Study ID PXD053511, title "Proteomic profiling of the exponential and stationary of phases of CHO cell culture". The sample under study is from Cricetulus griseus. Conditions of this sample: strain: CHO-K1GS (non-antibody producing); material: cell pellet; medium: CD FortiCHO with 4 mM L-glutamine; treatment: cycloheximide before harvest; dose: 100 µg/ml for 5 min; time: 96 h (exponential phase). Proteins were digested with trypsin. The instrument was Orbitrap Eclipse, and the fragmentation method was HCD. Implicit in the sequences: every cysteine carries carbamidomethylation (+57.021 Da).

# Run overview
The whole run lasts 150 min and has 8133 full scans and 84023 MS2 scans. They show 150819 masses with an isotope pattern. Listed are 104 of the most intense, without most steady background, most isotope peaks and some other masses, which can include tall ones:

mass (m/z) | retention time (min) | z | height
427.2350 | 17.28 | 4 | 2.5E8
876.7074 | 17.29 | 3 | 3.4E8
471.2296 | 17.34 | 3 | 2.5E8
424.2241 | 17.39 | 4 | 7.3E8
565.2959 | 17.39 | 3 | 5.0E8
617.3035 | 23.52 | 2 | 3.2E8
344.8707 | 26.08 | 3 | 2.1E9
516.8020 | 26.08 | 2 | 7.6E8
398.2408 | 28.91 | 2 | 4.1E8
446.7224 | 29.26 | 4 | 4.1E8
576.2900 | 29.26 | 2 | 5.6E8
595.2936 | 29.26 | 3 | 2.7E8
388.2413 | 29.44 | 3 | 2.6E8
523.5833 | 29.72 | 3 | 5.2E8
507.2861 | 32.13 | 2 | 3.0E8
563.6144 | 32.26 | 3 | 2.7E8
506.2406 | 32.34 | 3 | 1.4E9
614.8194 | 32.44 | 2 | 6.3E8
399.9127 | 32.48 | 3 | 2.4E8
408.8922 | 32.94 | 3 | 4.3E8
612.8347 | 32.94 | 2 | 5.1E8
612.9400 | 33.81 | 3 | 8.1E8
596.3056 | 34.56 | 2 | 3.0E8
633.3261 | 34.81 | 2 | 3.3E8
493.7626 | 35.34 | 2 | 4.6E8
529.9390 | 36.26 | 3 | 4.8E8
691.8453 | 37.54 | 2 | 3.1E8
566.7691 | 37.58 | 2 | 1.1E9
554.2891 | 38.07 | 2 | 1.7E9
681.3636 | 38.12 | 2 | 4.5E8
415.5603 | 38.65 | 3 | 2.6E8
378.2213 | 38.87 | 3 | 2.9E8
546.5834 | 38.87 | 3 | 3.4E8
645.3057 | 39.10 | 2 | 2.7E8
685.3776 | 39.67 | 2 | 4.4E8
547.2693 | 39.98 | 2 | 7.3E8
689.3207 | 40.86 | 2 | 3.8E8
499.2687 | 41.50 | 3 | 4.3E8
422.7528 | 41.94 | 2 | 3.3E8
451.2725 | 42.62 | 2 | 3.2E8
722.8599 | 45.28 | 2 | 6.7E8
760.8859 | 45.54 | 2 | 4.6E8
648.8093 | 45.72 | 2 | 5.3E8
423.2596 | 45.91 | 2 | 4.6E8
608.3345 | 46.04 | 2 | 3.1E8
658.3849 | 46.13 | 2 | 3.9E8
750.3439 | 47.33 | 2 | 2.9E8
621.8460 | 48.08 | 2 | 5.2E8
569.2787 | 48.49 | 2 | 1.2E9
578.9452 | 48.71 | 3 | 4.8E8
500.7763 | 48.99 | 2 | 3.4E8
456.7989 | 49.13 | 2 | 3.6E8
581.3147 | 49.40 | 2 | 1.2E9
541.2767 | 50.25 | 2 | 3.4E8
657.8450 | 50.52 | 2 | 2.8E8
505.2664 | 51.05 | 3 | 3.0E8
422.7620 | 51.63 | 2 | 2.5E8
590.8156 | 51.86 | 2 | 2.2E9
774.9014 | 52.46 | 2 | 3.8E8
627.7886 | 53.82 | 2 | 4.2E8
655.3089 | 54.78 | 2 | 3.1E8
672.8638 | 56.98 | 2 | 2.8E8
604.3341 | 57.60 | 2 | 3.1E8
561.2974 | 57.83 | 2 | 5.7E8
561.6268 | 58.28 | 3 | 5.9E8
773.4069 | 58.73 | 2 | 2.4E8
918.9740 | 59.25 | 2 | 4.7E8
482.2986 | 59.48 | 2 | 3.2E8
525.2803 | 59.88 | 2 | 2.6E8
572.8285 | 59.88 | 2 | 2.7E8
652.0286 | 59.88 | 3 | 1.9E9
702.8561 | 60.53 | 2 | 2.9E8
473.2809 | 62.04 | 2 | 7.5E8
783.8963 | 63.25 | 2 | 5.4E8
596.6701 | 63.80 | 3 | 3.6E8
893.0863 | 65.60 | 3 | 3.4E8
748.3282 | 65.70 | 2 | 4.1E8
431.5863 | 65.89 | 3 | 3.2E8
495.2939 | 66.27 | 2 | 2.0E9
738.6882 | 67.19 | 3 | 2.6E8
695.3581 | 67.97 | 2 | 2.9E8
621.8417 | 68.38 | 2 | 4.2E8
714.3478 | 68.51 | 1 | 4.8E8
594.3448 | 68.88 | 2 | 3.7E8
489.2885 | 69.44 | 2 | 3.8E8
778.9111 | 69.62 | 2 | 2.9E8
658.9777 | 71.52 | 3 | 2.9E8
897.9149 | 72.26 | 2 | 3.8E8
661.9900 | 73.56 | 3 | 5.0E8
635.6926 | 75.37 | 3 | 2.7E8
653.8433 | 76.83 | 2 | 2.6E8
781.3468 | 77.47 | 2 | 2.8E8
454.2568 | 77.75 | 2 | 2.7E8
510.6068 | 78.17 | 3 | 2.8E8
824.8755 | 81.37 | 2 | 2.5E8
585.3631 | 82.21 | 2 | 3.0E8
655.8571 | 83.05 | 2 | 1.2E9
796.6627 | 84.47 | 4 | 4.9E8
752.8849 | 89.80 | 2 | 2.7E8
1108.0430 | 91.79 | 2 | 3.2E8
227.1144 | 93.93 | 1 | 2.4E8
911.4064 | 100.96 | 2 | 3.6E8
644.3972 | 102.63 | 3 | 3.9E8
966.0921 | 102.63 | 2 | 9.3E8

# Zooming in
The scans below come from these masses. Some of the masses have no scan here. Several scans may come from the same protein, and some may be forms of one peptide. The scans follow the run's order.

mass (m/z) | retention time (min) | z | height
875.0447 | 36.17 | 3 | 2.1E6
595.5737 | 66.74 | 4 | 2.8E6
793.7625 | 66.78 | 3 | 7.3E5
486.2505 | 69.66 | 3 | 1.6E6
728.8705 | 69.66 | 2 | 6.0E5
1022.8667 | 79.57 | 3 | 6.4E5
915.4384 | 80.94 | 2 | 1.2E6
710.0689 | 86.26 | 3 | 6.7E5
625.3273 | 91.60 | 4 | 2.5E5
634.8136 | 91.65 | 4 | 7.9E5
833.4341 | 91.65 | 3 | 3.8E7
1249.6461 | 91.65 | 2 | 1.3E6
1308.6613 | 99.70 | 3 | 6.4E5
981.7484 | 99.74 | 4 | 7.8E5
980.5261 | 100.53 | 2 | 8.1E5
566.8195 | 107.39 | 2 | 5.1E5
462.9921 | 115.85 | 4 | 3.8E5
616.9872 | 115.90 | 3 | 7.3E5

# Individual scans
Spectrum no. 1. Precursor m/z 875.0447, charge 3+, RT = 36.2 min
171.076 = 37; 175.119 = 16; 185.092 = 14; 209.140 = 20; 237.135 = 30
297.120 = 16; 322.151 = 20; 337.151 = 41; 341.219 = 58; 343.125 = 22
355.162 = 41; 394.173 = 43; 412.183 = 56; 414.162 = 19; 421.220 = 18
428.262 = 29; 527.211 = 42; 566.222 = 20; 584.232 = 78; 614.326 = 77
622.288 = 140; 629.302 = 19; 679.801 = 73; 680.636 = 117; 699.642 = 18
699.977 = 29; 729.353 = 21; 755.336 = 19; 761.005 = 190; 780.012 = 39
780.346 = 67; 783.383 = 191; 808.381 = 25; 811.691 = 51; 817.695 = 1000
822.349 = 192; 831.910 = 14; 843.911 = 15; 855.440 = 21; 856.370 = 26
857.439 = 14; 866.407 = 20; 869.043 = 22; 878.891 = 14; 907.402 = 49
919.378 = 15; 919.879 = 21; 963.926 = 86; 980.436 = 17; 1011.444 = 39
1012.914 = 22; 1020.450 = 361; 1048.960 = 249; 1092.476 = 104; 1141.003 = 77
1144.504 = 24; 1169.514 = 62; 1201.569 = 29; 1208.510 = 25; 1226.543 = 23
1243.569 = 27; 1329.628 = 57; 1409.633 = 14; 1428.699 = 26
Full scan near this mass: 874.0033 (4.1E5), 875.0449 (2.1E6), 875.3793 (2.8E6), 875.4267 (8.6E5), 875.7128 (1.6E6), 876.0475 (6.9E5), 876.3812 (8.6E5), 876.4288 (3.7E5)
Peptide candidates: unassigned

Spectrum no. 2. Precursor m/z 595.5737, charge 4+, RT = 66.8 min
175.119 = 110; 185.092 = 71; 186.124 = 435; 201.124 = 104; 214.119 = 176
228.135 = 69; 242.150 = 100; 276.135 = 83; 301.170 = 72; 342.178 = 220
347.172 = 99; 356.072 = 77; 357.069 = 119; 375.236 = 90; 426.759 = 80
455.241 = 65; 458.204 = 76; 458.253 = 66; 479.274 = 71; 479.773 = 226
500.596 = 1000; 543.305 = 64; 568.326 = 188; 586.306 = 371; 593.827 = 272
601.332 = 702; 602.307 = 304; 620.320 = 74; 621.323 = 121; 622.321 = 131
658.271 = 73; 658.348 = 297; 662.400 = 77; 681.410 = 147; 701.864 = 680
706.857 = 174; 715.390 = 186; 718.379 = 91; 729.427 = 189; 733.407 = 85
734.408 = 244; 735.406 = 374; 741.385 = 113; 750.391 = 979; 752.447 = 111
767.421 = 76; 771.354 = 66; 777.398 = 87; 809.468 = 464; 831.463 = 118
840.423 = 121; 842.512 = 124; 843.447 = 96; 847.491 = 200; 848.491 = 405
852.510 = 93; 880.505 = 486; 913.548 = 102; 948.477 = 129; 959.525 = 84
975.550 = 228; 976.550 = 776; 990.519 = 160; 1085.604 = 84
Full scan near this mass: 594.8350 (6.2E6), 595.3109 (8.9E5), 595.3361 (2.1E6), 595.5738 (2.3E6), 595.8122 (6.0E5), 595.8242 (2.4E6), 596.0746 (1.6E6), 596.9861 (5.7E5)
Peptide candidates: {"FAVHLLAGAPSEGSEALKPELSR": "99%"}
Matched peaks: 175.12 -> y1, 185.09 -> int PS, 201.12 -> int LS, 242.15 -> int LAG, 301.17 -> y5²⁺, 375.24 -> y3, 455.24 -> b4, 500.60 -> y14³⁺, 568.33 -> b5, 593.83 -> y11²⁺, 601.33 -> y5, 658.35 -> y12²⁺, 681.41 -> b6, 701.86 -> y13²⁺, 729.43 -> y6, 741.39 -> y14-H2O²⁺, 750.39 -> y14²⁺, 752.45 -> b7, 777.40 -> y15-NH3²⁺, 809.47 -> b8, 842.51 -> y7, 852.51 -> a9, 880.51 -> b9, 913.55 -> y8

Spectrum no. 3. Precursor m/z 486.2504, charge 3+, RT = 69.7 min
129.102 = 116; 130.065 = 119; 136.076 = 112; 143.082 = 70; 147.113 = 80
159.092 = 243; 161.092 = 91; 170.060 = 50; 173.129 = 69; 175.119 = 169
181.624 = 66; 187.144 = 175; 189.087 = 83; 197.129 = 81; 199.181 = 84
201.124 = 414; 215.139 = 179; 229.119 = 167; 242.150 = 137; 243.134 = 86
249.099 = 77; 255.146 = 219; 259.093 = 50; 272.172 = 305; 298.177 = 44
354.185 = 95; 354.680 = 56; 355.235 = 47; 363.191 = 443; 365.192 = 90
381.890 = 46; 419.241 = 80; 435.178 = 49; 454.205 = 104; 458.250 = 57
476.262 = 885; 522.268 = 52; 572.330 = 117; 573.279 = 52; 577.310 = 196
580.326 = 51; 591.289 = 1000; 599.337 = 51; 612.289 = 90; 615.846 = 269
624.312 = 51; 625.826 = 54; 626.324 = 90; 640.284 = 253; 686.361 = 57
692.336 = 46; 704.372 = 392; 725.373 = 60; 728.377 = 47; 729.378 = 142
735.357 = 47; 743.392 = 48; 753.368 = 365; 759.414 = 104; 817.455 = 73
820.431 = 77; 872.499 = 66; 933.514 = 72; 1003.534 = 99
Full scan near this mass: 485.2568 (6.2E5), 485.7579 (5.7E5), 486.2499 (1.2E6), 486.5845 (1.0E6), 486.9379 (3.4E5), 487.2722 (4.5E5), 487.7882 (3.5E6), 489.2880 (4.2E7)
Peptide candidates: {"STQHWLLDGFPR": "99%"}
Matched peaks: 159.09 -> immonium W, 161.09 -> a2, 175.12 -> y1, 189.09 -> b2, 255.15 -> y2-NH3, 272.17 -> y2, 419.24 -> y3, 454.21 -> b4, 458.25 -> y4-H2O, 476.26 -> y4, 573.28 -> y5-H2O, 591.29 -> y5, 612.29 -> a5, 625.83 -> y10-H2O²⁺, 626.32 -> y10-NH3²⁺, 640.28 -> b5, 686.36 -> y6-H2O, 704.37 -> y6, 725.37 -> a6, 735.36 -> b6-H2O, 753.37 -> b6, 817.46 -> y7, 1003.53 -> y8
Another precursor seems to contribute: DISPLLKDPASFR/3 at m/z 486.94, with 229.12 -> b2, 577.31 -> y5, 692.34 -> y6, 820.43 -> y7, 933.51 -> y8

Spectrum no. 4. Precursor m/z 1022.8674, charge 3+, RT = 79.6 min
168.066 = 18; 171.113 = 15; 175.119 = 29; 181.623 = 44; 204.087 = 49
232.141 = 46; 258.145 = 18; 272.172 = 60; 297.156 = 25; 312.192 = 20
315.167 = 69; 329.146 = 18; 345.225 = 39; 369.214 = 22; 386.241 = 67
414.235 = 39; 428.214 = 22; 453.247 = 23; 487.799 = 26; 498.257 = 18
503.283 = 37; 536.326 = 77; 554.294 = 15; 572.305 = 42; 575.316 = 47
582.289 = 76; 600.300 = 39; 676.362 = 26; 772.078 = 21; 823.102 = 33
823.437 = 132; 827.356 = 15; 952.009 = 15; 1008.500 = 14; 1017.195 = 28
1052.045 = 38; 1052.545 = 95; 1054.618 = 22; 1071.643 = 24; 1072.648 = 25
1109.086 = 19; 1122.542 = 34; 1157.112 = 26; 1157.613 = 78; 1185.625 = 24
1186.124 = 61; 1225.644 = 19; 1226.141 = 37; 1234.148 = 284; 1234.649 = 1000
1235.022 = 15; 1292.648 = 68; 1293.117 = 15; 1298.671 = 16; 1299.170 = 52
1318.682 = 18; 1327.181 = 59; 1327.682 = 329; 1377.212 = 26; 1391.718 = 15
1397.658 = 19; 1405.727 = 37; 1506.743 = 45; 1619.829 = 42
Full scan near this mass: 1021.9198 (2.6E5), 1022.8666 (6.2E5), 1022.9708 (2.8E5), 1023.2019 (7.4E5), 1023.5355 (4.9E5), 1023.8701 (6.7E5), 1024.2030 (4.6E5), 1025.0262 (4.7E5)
Peptide candidates: {"SGLGVGEPGPLGGSGAGESQMGLPPPPAALRPR": "90%"}
Matched peaks: 175.12 -> y1, 258.15 -> b3, 272.17 -> y2, 297.16 -> b4-H2O, 315.17 -> b4, 386.24 -> a5, 414.24 -> b5, 453.25 -> b6-H2O, 487.80 -> y9²⁺, 536.33 -> y10²⁺, 572.31 -> a7, 582.29 -> b7-H2O, 600.30 -> b7, 1017.20 -> parent-NH3³⁺, 1052.05 -> y22²⁺, 1054.62 -> y10-NH3, 1071.64 -> y10, 1072.65 -> y10 13C, 1157.11 -> y24²⁺, 1185.63 -> y25²⁺, 1186.12 -> y25²⁺ 13C, 1225.64 -> y26-NH3²⁺, 1226.14 -> y26-NH3²⁺ 13C, 1234.15 -> y26²⁺, 1298.67 -> y27²⁺, 1327.18 -> y28²⁺

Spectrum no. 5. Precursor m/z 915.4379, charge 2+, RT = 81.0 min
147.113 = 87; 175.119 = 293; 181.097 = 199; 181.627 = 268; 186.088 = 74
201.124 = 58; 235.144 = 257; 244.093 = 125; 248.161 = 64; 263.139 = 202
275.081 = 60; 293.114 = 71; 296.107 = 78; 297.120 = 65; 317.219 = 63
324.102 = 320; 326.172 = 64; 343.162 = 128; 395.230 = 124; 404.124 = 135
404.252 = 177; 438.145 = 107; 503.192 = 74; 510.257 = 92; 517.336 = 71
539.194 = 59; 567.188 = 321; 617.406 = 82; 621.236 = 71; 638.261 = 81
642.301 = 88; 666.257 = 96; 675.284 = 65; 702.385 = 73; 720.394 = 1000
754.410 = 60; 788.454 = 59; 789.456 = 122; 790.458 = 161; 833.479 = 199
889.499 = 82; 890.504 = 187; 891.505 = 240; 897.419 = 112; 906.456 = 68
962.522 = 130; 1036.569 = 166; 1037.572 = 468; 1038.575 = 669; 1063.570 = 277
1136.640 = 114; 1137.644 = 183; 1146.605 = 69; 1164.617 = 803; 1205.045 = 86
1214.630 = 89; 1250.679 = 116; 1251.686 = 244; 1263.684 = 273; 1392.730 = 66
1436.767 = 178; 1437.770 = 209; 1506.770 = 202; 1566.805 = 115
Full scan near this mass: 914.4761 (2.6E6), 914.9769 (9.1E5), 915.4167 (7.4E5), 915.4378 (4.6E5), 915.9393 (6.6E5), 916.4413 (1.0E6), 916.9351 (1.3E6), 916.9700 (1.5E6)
Peptide candidates: {"YCNEVTTEIPLDFTK": "99%"}
Matched peaks: 147.11 -> y1, 201.12 -> int VT, 244.09 -> int NE, 248.16 -> y2, 275.08 -> int CN, 296.11 -> a2, 324.10 -> b2, 326.17 -> int PLD, 343.16 -> int NEV, 395.23 -> y3, 404.12 -> int CNE, 438.15 -> b3, 503.19 -> int CNEV, 510.26 -> y4, 539.19 -> a4, 567.19 -> b4, 638.26 -> a5, 666.26 -> b5, 702.39 -> y6-H2O, 720.39 -> y6, 833.48 -> y7, 962.52 -> y8, 1063.57 -> y9, 1146.61 -> y10-H2O, 1164.62 -> y10, 1263.68 -> y11, 1392.73 -> y12, 1506.77 -> y13

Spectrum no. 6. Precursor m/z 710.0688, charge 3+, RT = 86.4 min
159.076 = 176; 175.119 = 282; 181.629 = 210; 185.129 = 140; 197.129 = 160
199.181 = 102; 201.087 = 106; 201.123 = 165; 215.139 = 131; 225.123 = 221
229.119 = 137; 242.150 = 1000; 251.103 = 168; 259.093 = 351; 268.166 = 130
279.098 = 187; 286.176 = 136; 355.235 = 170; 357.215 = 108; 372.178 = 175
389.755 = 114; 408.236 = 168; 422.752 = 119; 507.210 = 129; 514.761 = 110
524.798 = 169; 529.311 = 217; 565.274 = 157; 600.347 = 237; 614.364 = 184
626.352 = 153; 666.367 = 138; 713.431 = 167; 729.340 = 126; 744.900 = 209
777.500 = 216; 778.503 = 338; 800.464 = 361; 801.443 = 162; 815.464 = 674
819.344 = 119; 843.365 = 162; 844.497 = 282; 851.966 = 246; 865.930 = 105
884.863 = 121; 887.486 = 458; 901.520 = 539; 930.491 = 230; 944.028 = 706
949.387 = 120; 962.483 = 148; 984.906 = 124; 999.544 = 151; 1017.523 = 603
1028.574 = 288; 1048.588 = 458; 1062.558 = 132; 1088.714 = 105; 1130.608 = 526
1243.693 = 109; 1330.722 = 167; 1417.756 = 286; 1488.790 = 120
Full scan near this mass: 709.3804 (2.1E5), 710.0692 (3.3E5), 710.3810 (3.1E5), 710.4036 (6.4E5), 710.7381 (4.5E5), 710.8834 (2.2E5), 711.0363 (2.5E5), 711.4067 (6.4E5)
Peptide candidates: {"IQIATLASSILSDPESNIKK": "99%"}
Matched peaks: 159.08 -> int AS, 185.13 -> int IA, 197.13 -> int TL-H2O, 201.12 -> int SI, 215.14 -> int TL, 225.12 -> b2-NH3, 242.15 -> b2, 268.17 -> int IAT-H2O, 286.18 -> int IAT, 355.24 -> b3, 357.22 -> int ATLA, 408.24 -> y7²⁺, 744.90 -> y14²⁺, 801.44 -> y15²⁺, 815.46 -> y7, 851.97 -> y16²⁺, 887.49 -> y17²⁺, 930.49 -> y8, 944.03 -> y18²⁺, 999.54 -> y19-NH3²⁺, 1017.52 -> y9, 1130.61 -> y10, 1243.69 -> y11, 1330.72 -> y12, 1417.76 -> y13, 1488.79 -> y14

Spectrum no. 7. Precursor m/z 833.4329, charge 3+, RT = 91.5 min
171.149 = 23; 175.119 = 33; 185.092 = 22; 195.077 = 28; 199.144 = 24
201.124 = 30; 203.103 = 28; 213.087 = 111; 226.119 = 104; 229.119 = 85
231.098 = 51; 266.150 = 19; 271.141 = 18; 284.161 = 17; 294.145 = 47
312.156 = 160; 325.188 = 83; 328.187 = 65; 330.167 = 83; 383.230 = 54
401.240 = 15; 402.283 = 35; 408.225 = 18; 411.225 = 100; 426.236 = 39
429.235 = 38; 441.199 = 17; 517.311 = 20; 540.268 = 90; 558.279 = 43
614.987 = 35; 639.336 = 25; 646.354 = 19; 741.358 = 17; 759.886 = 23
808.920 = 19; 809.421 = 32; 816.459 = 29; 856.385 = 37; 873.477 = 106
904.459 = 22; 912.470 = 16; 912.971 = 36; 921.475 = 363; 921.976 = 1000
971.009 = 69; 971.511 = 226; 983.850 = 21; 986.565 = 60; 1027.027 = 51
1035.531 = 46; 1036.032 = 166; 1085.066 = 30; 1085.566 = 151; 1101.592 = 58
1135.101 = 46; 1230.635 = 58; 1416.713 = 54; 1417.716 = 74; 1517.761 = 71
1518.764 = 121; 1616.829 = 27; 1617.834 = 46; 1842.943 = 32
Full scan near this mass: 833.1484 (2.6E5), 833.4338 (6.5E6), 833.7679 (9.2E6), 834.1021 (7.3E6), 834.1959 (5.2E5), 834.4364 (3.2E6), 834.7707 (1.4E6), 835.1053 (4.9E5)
Peptide candidates: {"ETVVEVPQVTWEDIGGLEDVKR": "99%"}
Matched peaks: 171.15 -> int VV-CO, 175.12 -> y1, 199.14 -> int VV, 201.12 -> int TV, 203.10 -> a2, 213.09 -> b2-H2O, 226.12 -> int PQ, 229.12 -> int VE, 231.10 -> b2, 312.16 -> b3-H2O, 325.19 -> int VPQ, 328.19 -> int VVE, 330.17 -> b3, 401.24 -> a4, 402.28 -> y3, 411.23 -> b4-H2O, 426.24 -> int PQVT, 429.24 -> b4, 517.31 -> y4, 540.27 -> b5-H2O, 558.28 -> b5, 639.34 -> b6-H2O, 646.35 -> y5, 741.36 -> int PQVTWE, 808.92 -> y14²⁺, 809.42 -> y14²⁺ 13C, 816.46 -> y7, 873.48 -> y8, 912.47 -> y16-H2O²⁺, 921.48 -> y16²⁺, 971.01 -> y17²⁺, 986.57 -> y9, 1035.53 -> y18²⁺, 1085.07 -> y19²⁺, 1101.59 -> y10, 1230.64 -> y11, 1416.71 -> y12, 1417.72 -> y12 13C, 1517.76 -> y13, 1518.76 -> y13 13C, 1616.83 -> y14, 1617.83 -> y14 13C

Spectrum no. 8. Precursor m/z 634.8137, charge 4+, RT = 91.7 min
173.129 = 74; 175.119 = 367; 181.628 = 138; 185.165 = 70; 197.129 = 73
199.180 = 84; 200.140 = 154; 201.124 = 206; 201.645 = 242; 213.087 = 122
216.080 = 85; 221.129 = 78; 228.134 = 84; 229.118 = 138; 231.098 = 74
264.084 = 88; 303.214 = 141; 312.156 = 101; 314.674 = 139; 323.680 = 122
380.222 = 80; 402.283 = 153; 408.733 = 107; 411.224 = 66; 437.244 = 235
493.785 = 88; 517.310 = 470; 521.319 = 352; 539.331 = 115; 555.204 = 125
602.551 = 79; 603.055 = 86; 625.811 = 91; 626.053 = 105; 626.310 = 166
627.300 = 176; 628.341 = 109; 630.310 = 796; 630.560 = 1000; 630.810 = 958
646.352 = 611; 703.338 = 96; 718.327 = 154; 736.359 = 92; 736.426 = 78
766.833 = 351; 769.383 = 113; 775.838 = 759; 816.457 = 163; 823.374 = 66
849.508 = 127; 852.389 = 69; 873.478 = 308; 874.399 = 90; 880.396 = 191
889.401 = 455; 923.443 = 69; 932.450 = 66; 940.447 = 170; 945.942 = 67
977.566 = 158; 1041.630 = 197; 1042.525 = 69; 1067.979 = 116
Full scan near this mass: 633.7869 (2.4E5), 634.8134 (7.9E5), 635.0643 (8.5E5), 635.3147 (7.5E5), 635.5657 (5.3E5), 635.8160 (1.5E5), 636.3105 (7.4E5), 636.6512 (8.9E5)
Against scan 7, this peptide measures about 37.95 Da heavier. Shared peaks include that scan's b2, y1, y3, y4, y5, y7 and y8. Moved by the same mass, divided by the ion's charge: scan 7's y16²⁺ to 940.45.
Peptide candidates: {"ETVVEVPQVTWEDIGGLEDVKR with a calcium ion in place of two protons (+37.947 Da); the site is not settled": "90%"}
Matched peaks: 173.13 -> int TV-CO, 175.12 -> y1, 197.13 -> int VP, 200.14 -> int QV-CO, 201.12 -> int TV, 201.65 -> y3²⁺, 213.09 -> b2-H2O, 228.13 -> int QV, 229.12 -> int VE, 231.10 -> b2, 303.21 -> y2, 312.16 -> b3-H2O, 314.67 -> y5-H2O²⁺, 323.68 -> y5²⁺, 380.22 -> y6²⁺, 402.28 -> y3, 408.73 -> y7²⁺, 411.22 -> b4-H2O, 437.24 -> y8²⁺, 493.79 -> y9²⁺, 517.31 -> y4, 602.55 -> y21⁴⁺, 627.30 -> y16³⁺, 628.34 -> y5-H2O, 630.31 -> parent-H2O⁴⁺, 630.56 -> parent-NH3⁴⁺, 630.81 -> parent-NH3⁴⁺ 13C, 646.35 -> y5, 703.34 -> y18³⁺, 736.36 -> y19³⁺, 769.38 -> y20³⁺, 816.46 -> y7, 873.48 -> y8, 940.45 -> y16²⁺

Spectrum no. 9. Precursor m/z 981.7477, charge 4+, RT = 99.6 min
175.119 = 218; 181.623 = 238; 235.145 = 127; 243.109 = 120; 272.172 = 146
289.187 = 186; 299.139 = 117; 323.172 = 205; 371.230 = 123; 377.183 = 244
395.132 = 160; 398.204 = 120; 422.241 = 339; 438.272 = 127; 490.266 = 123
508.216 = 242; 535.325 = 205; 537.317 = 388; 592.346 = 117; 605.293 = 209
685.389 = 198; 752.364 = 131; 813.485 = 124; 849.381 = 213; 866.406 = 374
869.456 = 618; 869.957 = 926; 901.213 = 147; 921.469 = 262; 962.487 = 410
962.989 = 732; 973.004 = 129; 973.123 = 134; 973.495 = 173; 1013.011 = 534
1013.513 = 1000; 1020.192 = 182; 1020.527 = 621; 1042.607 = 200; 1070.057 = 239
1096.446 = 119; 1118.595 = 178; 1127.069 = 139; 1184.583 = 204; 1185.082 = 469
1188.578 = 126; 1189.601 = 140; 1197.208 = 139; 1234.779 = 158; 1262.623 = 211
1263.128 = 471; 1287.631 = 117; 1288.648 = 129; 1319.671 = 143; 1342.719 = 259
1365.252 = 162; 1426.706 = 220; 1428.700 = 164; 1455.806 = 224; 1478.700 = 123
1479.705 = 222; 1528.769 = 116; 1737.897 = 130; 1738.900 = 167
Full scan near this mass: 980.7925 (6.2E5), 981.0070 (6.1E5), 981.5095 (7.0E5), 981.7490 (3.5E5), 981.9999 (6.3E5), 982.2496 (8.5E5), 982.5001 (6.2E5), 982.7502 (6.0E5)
Peptide candidates: {"VYNLDFNPPQVLGVDDITGEPLVQQEDDKPEAVAAK": "90%"}
Matched peaks: 235.15 -> a2, 289.19 -> y3, 323.17 -> int PPQ, 371.23 -> y4-NH3, 377.18 -> b3, 422.24 -> int PPQV, 438.27 -> int PQVL, 490.27 -> b4, 535.33 -> int PPQVL, 592.35 -> int PPQVLG, 605.29 -> b5, 685.39 -> y7, 752.36 -> b6, 813.49 -> y8, 849.38 -> b7-NH3, 866.41 -> b7, 869.46 -> y16²⁺, 869.96 -> y16²⁺ 13C, 962.49 -> y18²⁺, 962.99 -> y18²⁺ 13C, 1013.01 -> y19²⁺, 1013.51 -> y19²⁺ 13C, 1020.19 -> y29³⁺, 1020.53 -> y29³⁺ 13C, 1127.07 -> y21²⁺, 1184.58 -> y22²⁺, 1185.08 -> y22²⁺ 13C, 1188.58 -> b10, 1262.62 -> y24²⁺, 1263.13 -> y24²⁺ 13C, 1287.63 -> b11, 1428.70 -> y13, 1737.90 -> y16, 1738.90 -> y16 13C

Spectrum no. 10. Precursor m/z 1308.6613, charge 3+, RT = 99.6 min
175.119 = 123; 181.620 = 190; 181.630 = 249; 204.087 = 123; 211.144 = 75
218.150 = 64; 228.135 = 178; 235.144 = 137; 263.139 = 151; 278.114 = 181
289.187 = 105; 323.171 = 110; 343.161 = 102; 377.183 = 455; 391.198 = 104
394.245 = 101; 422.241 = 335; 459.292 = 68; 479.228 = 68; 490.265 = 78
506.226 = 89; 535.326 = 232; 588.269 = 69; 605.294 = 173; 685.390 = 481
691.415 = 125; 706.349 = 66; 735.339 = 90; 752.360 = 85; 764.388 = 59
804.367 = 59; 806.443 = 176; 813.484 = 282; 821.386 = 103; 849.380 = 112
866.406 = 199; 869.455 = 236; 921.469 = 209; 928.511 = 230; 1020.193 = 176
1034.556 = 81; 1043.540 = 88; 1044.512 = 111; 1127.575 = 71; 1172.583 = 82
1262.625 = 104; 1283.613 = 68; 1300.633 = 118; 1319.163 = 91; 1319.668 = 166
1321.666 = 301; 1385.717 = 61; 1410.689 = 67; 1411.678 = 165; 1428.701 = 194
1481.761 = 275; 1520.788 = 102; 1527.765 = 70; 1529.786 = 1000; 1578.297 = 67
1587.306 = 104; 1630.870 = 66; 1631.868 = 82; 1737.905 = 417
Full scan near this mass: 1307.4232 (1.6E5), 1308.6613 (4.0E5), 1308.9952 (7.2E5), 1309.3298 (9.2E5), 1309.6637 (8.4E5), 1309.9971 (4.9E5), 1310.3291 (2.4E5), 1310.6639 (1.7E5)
The same neutral mass as scan 9, at another charge and at about the same time. The peaks in common include scan 9's b7, y3, y7, y8, y13, y16, y16²⁺ and y24²⁺.
Peptide candidates: {"VYNLDFNPPQVLGVDDITGEPLVQQEDDKPEAVAAK": "99%"}
Matched peaks: 211.14 -> int PL, 218.15 -> y2, 228.14 -> int NL, 235.14 -> a2, 263.14 -> b2, 278.11 -> int YN, 289.19 -> y3, 323.17 -> int PPQ, 343.16 -> int NLD, 377.18 -> b3, 391.20 -> int YNL, 422.24 -> int PPQV, 459.29 -> y5, 490.27 -> b4, 506.23 -> int YNLD, 535.33 -> int PPQVL, 588.27 -> b5-NH3, 605.29 -> b5, 685.39 -> y7, 735.34 -> b6-NH3, 752.36 -> b6, 764.39 -> y14²⁺, 813.48 -> y8, 849.38 -> b7-NH3, 866.41 -> b7, 869.46 -> y16²⁺, 928.51 -> y9, 1043.54 -> y10, 1172.58 -> y11, 1262.63 -> y24²⁺, 1283.61 -> y12-NH3, 1300.63 -> y12, 1319.16 -> y25²⁺, 1319.67 -> y25²⁺ 13C, 1410.69 -> y13-H2O, 1411.68 -> y13-NH3, 1428.70 -> y13, 1520.79 -> y29-H2O²⁺, 1527.77 -> y14, 1529.79 -> y29²⁺, 1578.30 -> y30-NH3²⁺, 1737.91 -> y16

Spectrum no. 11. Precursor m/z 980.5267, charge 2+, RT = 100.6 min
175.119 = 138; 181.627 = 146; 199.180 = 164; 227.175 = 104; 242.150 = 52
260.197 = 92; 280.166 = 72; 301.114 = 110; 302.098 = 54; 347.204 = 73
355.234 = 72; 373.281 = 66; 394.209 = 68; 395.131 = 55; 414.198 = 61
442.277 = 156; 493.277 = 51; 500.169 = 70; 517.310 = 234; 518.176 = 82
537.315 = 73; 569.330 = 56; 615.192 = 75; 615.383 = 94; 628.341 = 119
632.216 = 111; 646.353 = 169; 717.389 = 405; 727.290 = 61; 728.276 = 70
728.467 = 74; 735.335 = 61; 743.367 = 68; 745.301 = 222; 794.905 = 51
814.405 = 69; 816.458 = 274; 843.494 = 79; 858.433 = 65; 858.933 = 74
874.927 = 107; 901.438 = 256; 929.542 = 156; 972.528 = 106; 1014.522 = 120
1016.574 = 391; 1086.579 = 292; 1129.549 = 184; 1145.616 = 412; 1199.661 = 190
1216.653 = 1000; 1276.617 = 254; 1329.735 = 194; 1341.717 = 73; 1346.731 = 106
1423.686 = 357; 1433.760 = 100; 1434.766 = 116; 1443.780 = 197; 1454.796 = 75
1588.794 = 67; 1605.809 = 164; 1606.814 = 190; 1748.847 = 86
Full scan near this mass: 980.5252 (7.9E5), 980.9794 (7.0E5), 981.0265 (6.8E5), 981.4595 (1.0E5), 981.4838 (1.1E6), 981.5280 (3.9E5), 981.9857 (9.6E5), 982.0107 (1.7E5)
Peptide candidates: {"LLQGDSFLNEDLNQLIK": "99%"}
Matched peaks: 199.18 -> a2, 227.18 -> b2, 260.20 -> y2, 301.11 -> int QGD, 355.23 -> b3, 373.28 -> y3, 414.20 -> int LQGD, 615.38 -> y5, 717.39 -> y12²⁺, 728.47 -> y6, 743.37 -> b7-H2O, 843.49 -> y7, 858.43 -> y15-H2O²⁺, 858.93 -> y15-NH3²⁺, 972.53 -> y8, 1086.58 -> y9, 1199.66 -> y10, 1346.73 -> y11, 1433.76 -> y12, 1434.77 -> y12 13C, 1588.79 -> y14-NH3, 1605.81 -> y14, 1606.81 -> y14 13C

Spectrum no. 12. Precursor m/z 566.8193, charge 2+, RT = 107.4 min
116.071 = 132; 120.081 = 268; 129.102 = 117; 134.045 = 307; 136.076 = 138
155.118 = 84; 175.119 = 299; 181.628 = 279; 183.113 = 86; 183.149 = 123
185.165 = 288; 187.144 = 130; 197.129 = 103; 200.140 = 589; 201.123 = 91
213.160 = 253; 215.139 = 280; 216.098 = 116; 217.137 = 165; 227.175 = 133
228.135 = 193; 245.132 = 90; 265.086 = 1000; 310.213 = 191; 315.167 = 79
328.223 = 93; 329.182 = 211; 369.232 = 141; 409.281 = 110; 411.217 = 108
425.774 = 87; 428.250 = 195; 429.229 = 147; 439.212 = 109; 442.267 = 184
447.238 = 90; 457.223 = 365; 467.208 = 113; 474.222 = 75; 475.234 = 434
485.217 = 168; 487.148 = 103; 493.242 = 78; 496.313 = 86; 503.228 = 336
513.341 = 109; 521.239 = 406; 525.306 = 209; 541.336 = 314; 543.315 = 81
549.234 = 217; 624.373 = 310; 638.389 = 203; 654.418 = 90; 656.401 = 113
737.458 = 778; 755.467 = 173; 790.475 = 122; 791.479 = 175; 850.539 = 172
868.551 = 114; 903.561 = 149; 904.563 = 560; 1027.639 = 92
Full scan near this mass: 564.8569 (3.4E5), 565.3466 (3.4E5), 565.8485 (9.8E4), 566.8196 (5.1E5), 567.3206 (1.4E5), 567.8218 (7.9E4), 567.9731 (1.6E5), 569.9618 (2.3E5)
Peptide candidates: {"IVSQLLTLMD": "99%"}
Matched peaks: 134.05 -> y1, 185.17 -> a2, 213.16 -> b2, 265.09 -> y2, 310.21 -> int LLT-H2O, 315.17 -> int VSQ, 328.22 -> int LLT, 329.18 -> int SQL, 428.25 -> b4, 442.27 -> int SQLL, 513.34 -> a5, 541.34 -> b5, 654.42 -> b6, 737.46 -> b7-H2O, 755.47 -> b7, 850.54 -> b8-H2O, 868.55 -> b8

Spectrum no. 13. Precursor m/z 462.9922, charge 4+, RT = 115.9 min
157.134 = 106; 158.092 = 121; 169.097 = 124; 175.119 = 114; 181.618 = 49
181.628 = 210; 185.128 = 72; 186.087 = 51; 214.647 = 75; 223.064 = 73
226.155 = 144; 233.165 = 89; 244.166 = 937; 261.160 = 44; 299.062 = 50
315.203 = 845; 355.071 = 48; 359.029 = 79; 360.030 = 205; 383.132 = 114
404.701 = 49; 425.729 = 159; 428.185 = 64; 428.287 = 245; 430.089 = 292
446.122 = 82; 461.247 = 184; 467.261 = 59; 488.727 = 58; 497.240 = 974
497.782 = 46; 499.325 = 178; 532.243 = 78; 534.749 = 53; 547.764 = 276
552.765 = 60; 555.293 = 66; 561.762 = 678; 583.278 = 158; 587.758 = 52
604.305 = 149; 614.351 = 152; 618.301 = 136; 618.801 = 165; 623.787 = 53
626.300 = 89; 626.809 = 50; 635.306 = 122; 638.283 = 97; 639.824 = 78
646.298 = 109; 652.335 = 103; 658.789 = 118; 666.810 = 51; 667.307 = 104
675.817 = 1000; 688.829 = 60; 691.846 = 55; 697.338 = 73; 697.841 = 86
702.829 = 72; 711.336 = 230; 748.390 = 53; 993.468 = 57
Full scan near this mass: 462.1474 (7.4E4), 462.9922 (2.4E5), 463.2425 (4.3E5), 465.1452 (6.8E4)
Peptide candidates: {"NAPAIIFIDELDAIAPK and a calcium ion in place of two protons (+37.947 Da), position not fixed by the fragments": "90%"}
Matched peaks: 158.09 -> a2, 186.09 -> b2, 214.65 -> y4²⁺, 226.16 -> y2-H2O, 244.17 -> y2, 315.20 -> y3, 428.29 -> y4, 467.26 -> b5, 499.33 -> y5, 552.77 -> y10-H2O²⁺, 614.35 -> y6, 626.30 -> y11-H2O²⁺, 635.31 -> y11²⁺, 691.85 -> y12²⁺, 748.39 -> y13²⁺, 993.47 -> b9

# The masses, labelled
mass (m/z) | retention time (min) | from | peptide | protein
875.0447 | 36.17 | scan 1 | unknown | -
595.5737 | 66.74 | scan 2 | FAVHLLAGAPSEGSEALKPELSR | NOC3L
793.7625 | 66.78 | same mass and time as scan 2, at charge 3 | FAVHLLAGAPSEGSEALKPELSR | NOC3L
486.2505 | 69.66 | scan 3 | STQHWLLDGFPR | Ak4
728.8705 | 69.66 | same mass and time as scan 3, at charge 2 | STQHWLLDGFPR | Ak4
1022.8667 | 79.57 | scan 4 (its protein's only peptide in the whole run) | SGLGVGEPGPLGGSGAGESQMGLPPPPAALRPR | Prostaglandin E2 receptor EP1 subtype (A0A061I954) (rests on one peptide)
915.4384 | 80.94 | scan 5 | YCNEVTTEIPLDFTK | NOC3L
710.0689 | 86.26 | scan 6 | IQIATLASSILSDPESNIKK | NOC3L
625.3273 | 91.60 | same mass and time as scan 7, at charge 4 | ETVVEVPQVTWEDIGGLEDVKR | Vcp
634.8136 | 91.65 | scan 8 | ETVVEVPQVTWEDIGGLEDVKR with a calcium ion in place of two protons (+37.947 Da); the site is not settled | Vcp
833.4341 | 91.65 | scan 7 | ETVVEVPQVTWEDIGGLEDVKR | Vcp
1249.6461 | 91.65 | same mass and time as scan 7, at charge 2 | ETVVEVPQVTWEDIGGLEDVKR | Vcp
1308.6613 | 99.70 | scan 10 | VYNLDFNPPQVLGVDDITGEPLVQQEDDKPEAVAAK | Ak4
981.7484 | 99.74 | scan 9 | VYNLDFNPPQVLGVDDITGEPLVQQEDDKPEAVAAK | Ak4
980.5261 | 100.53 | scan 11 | LLQGDSFLNEDLNQLIK | NOC3L
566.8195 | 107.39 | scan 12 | IVSQLLTLMD | Vcp
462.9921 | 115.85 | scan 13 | NAPAIIFIDELDAIAPK plus a calcium ion in place of two protons (+37.947 Da), site not determined | Vcp
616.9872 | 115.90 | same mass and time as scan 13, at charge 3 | NAPAIIFIDELDAIAPK, carrying a calcium ion in place of two protons (+37.947 Da) at an undetermined site | Vcp

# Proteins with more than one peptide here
- Scans 2, 5, 6 and 11: 4 peptides of Nucleolar complex protein 3 homolog (NOC3L, Q91Y26). These scans cover residues 216-235, 707-729, 761-777 and 779-793 of its 800 residues.
- Scans 3, 9 and 10: 2 peptides of Adenylate kinase 4, mitochondrial (Ak4, A0A8C2LFD7). These scans cover residues 81-92 and 135-170 of its 223 residues.
- Scans 7, 8, 12 and 13: 3 peptides of Transitional endoplasmic reticulum ATPase (Vcp, A0A8C2N386). These scans cover residues 296-312, 324-333 and 466-487 of its 806 residues.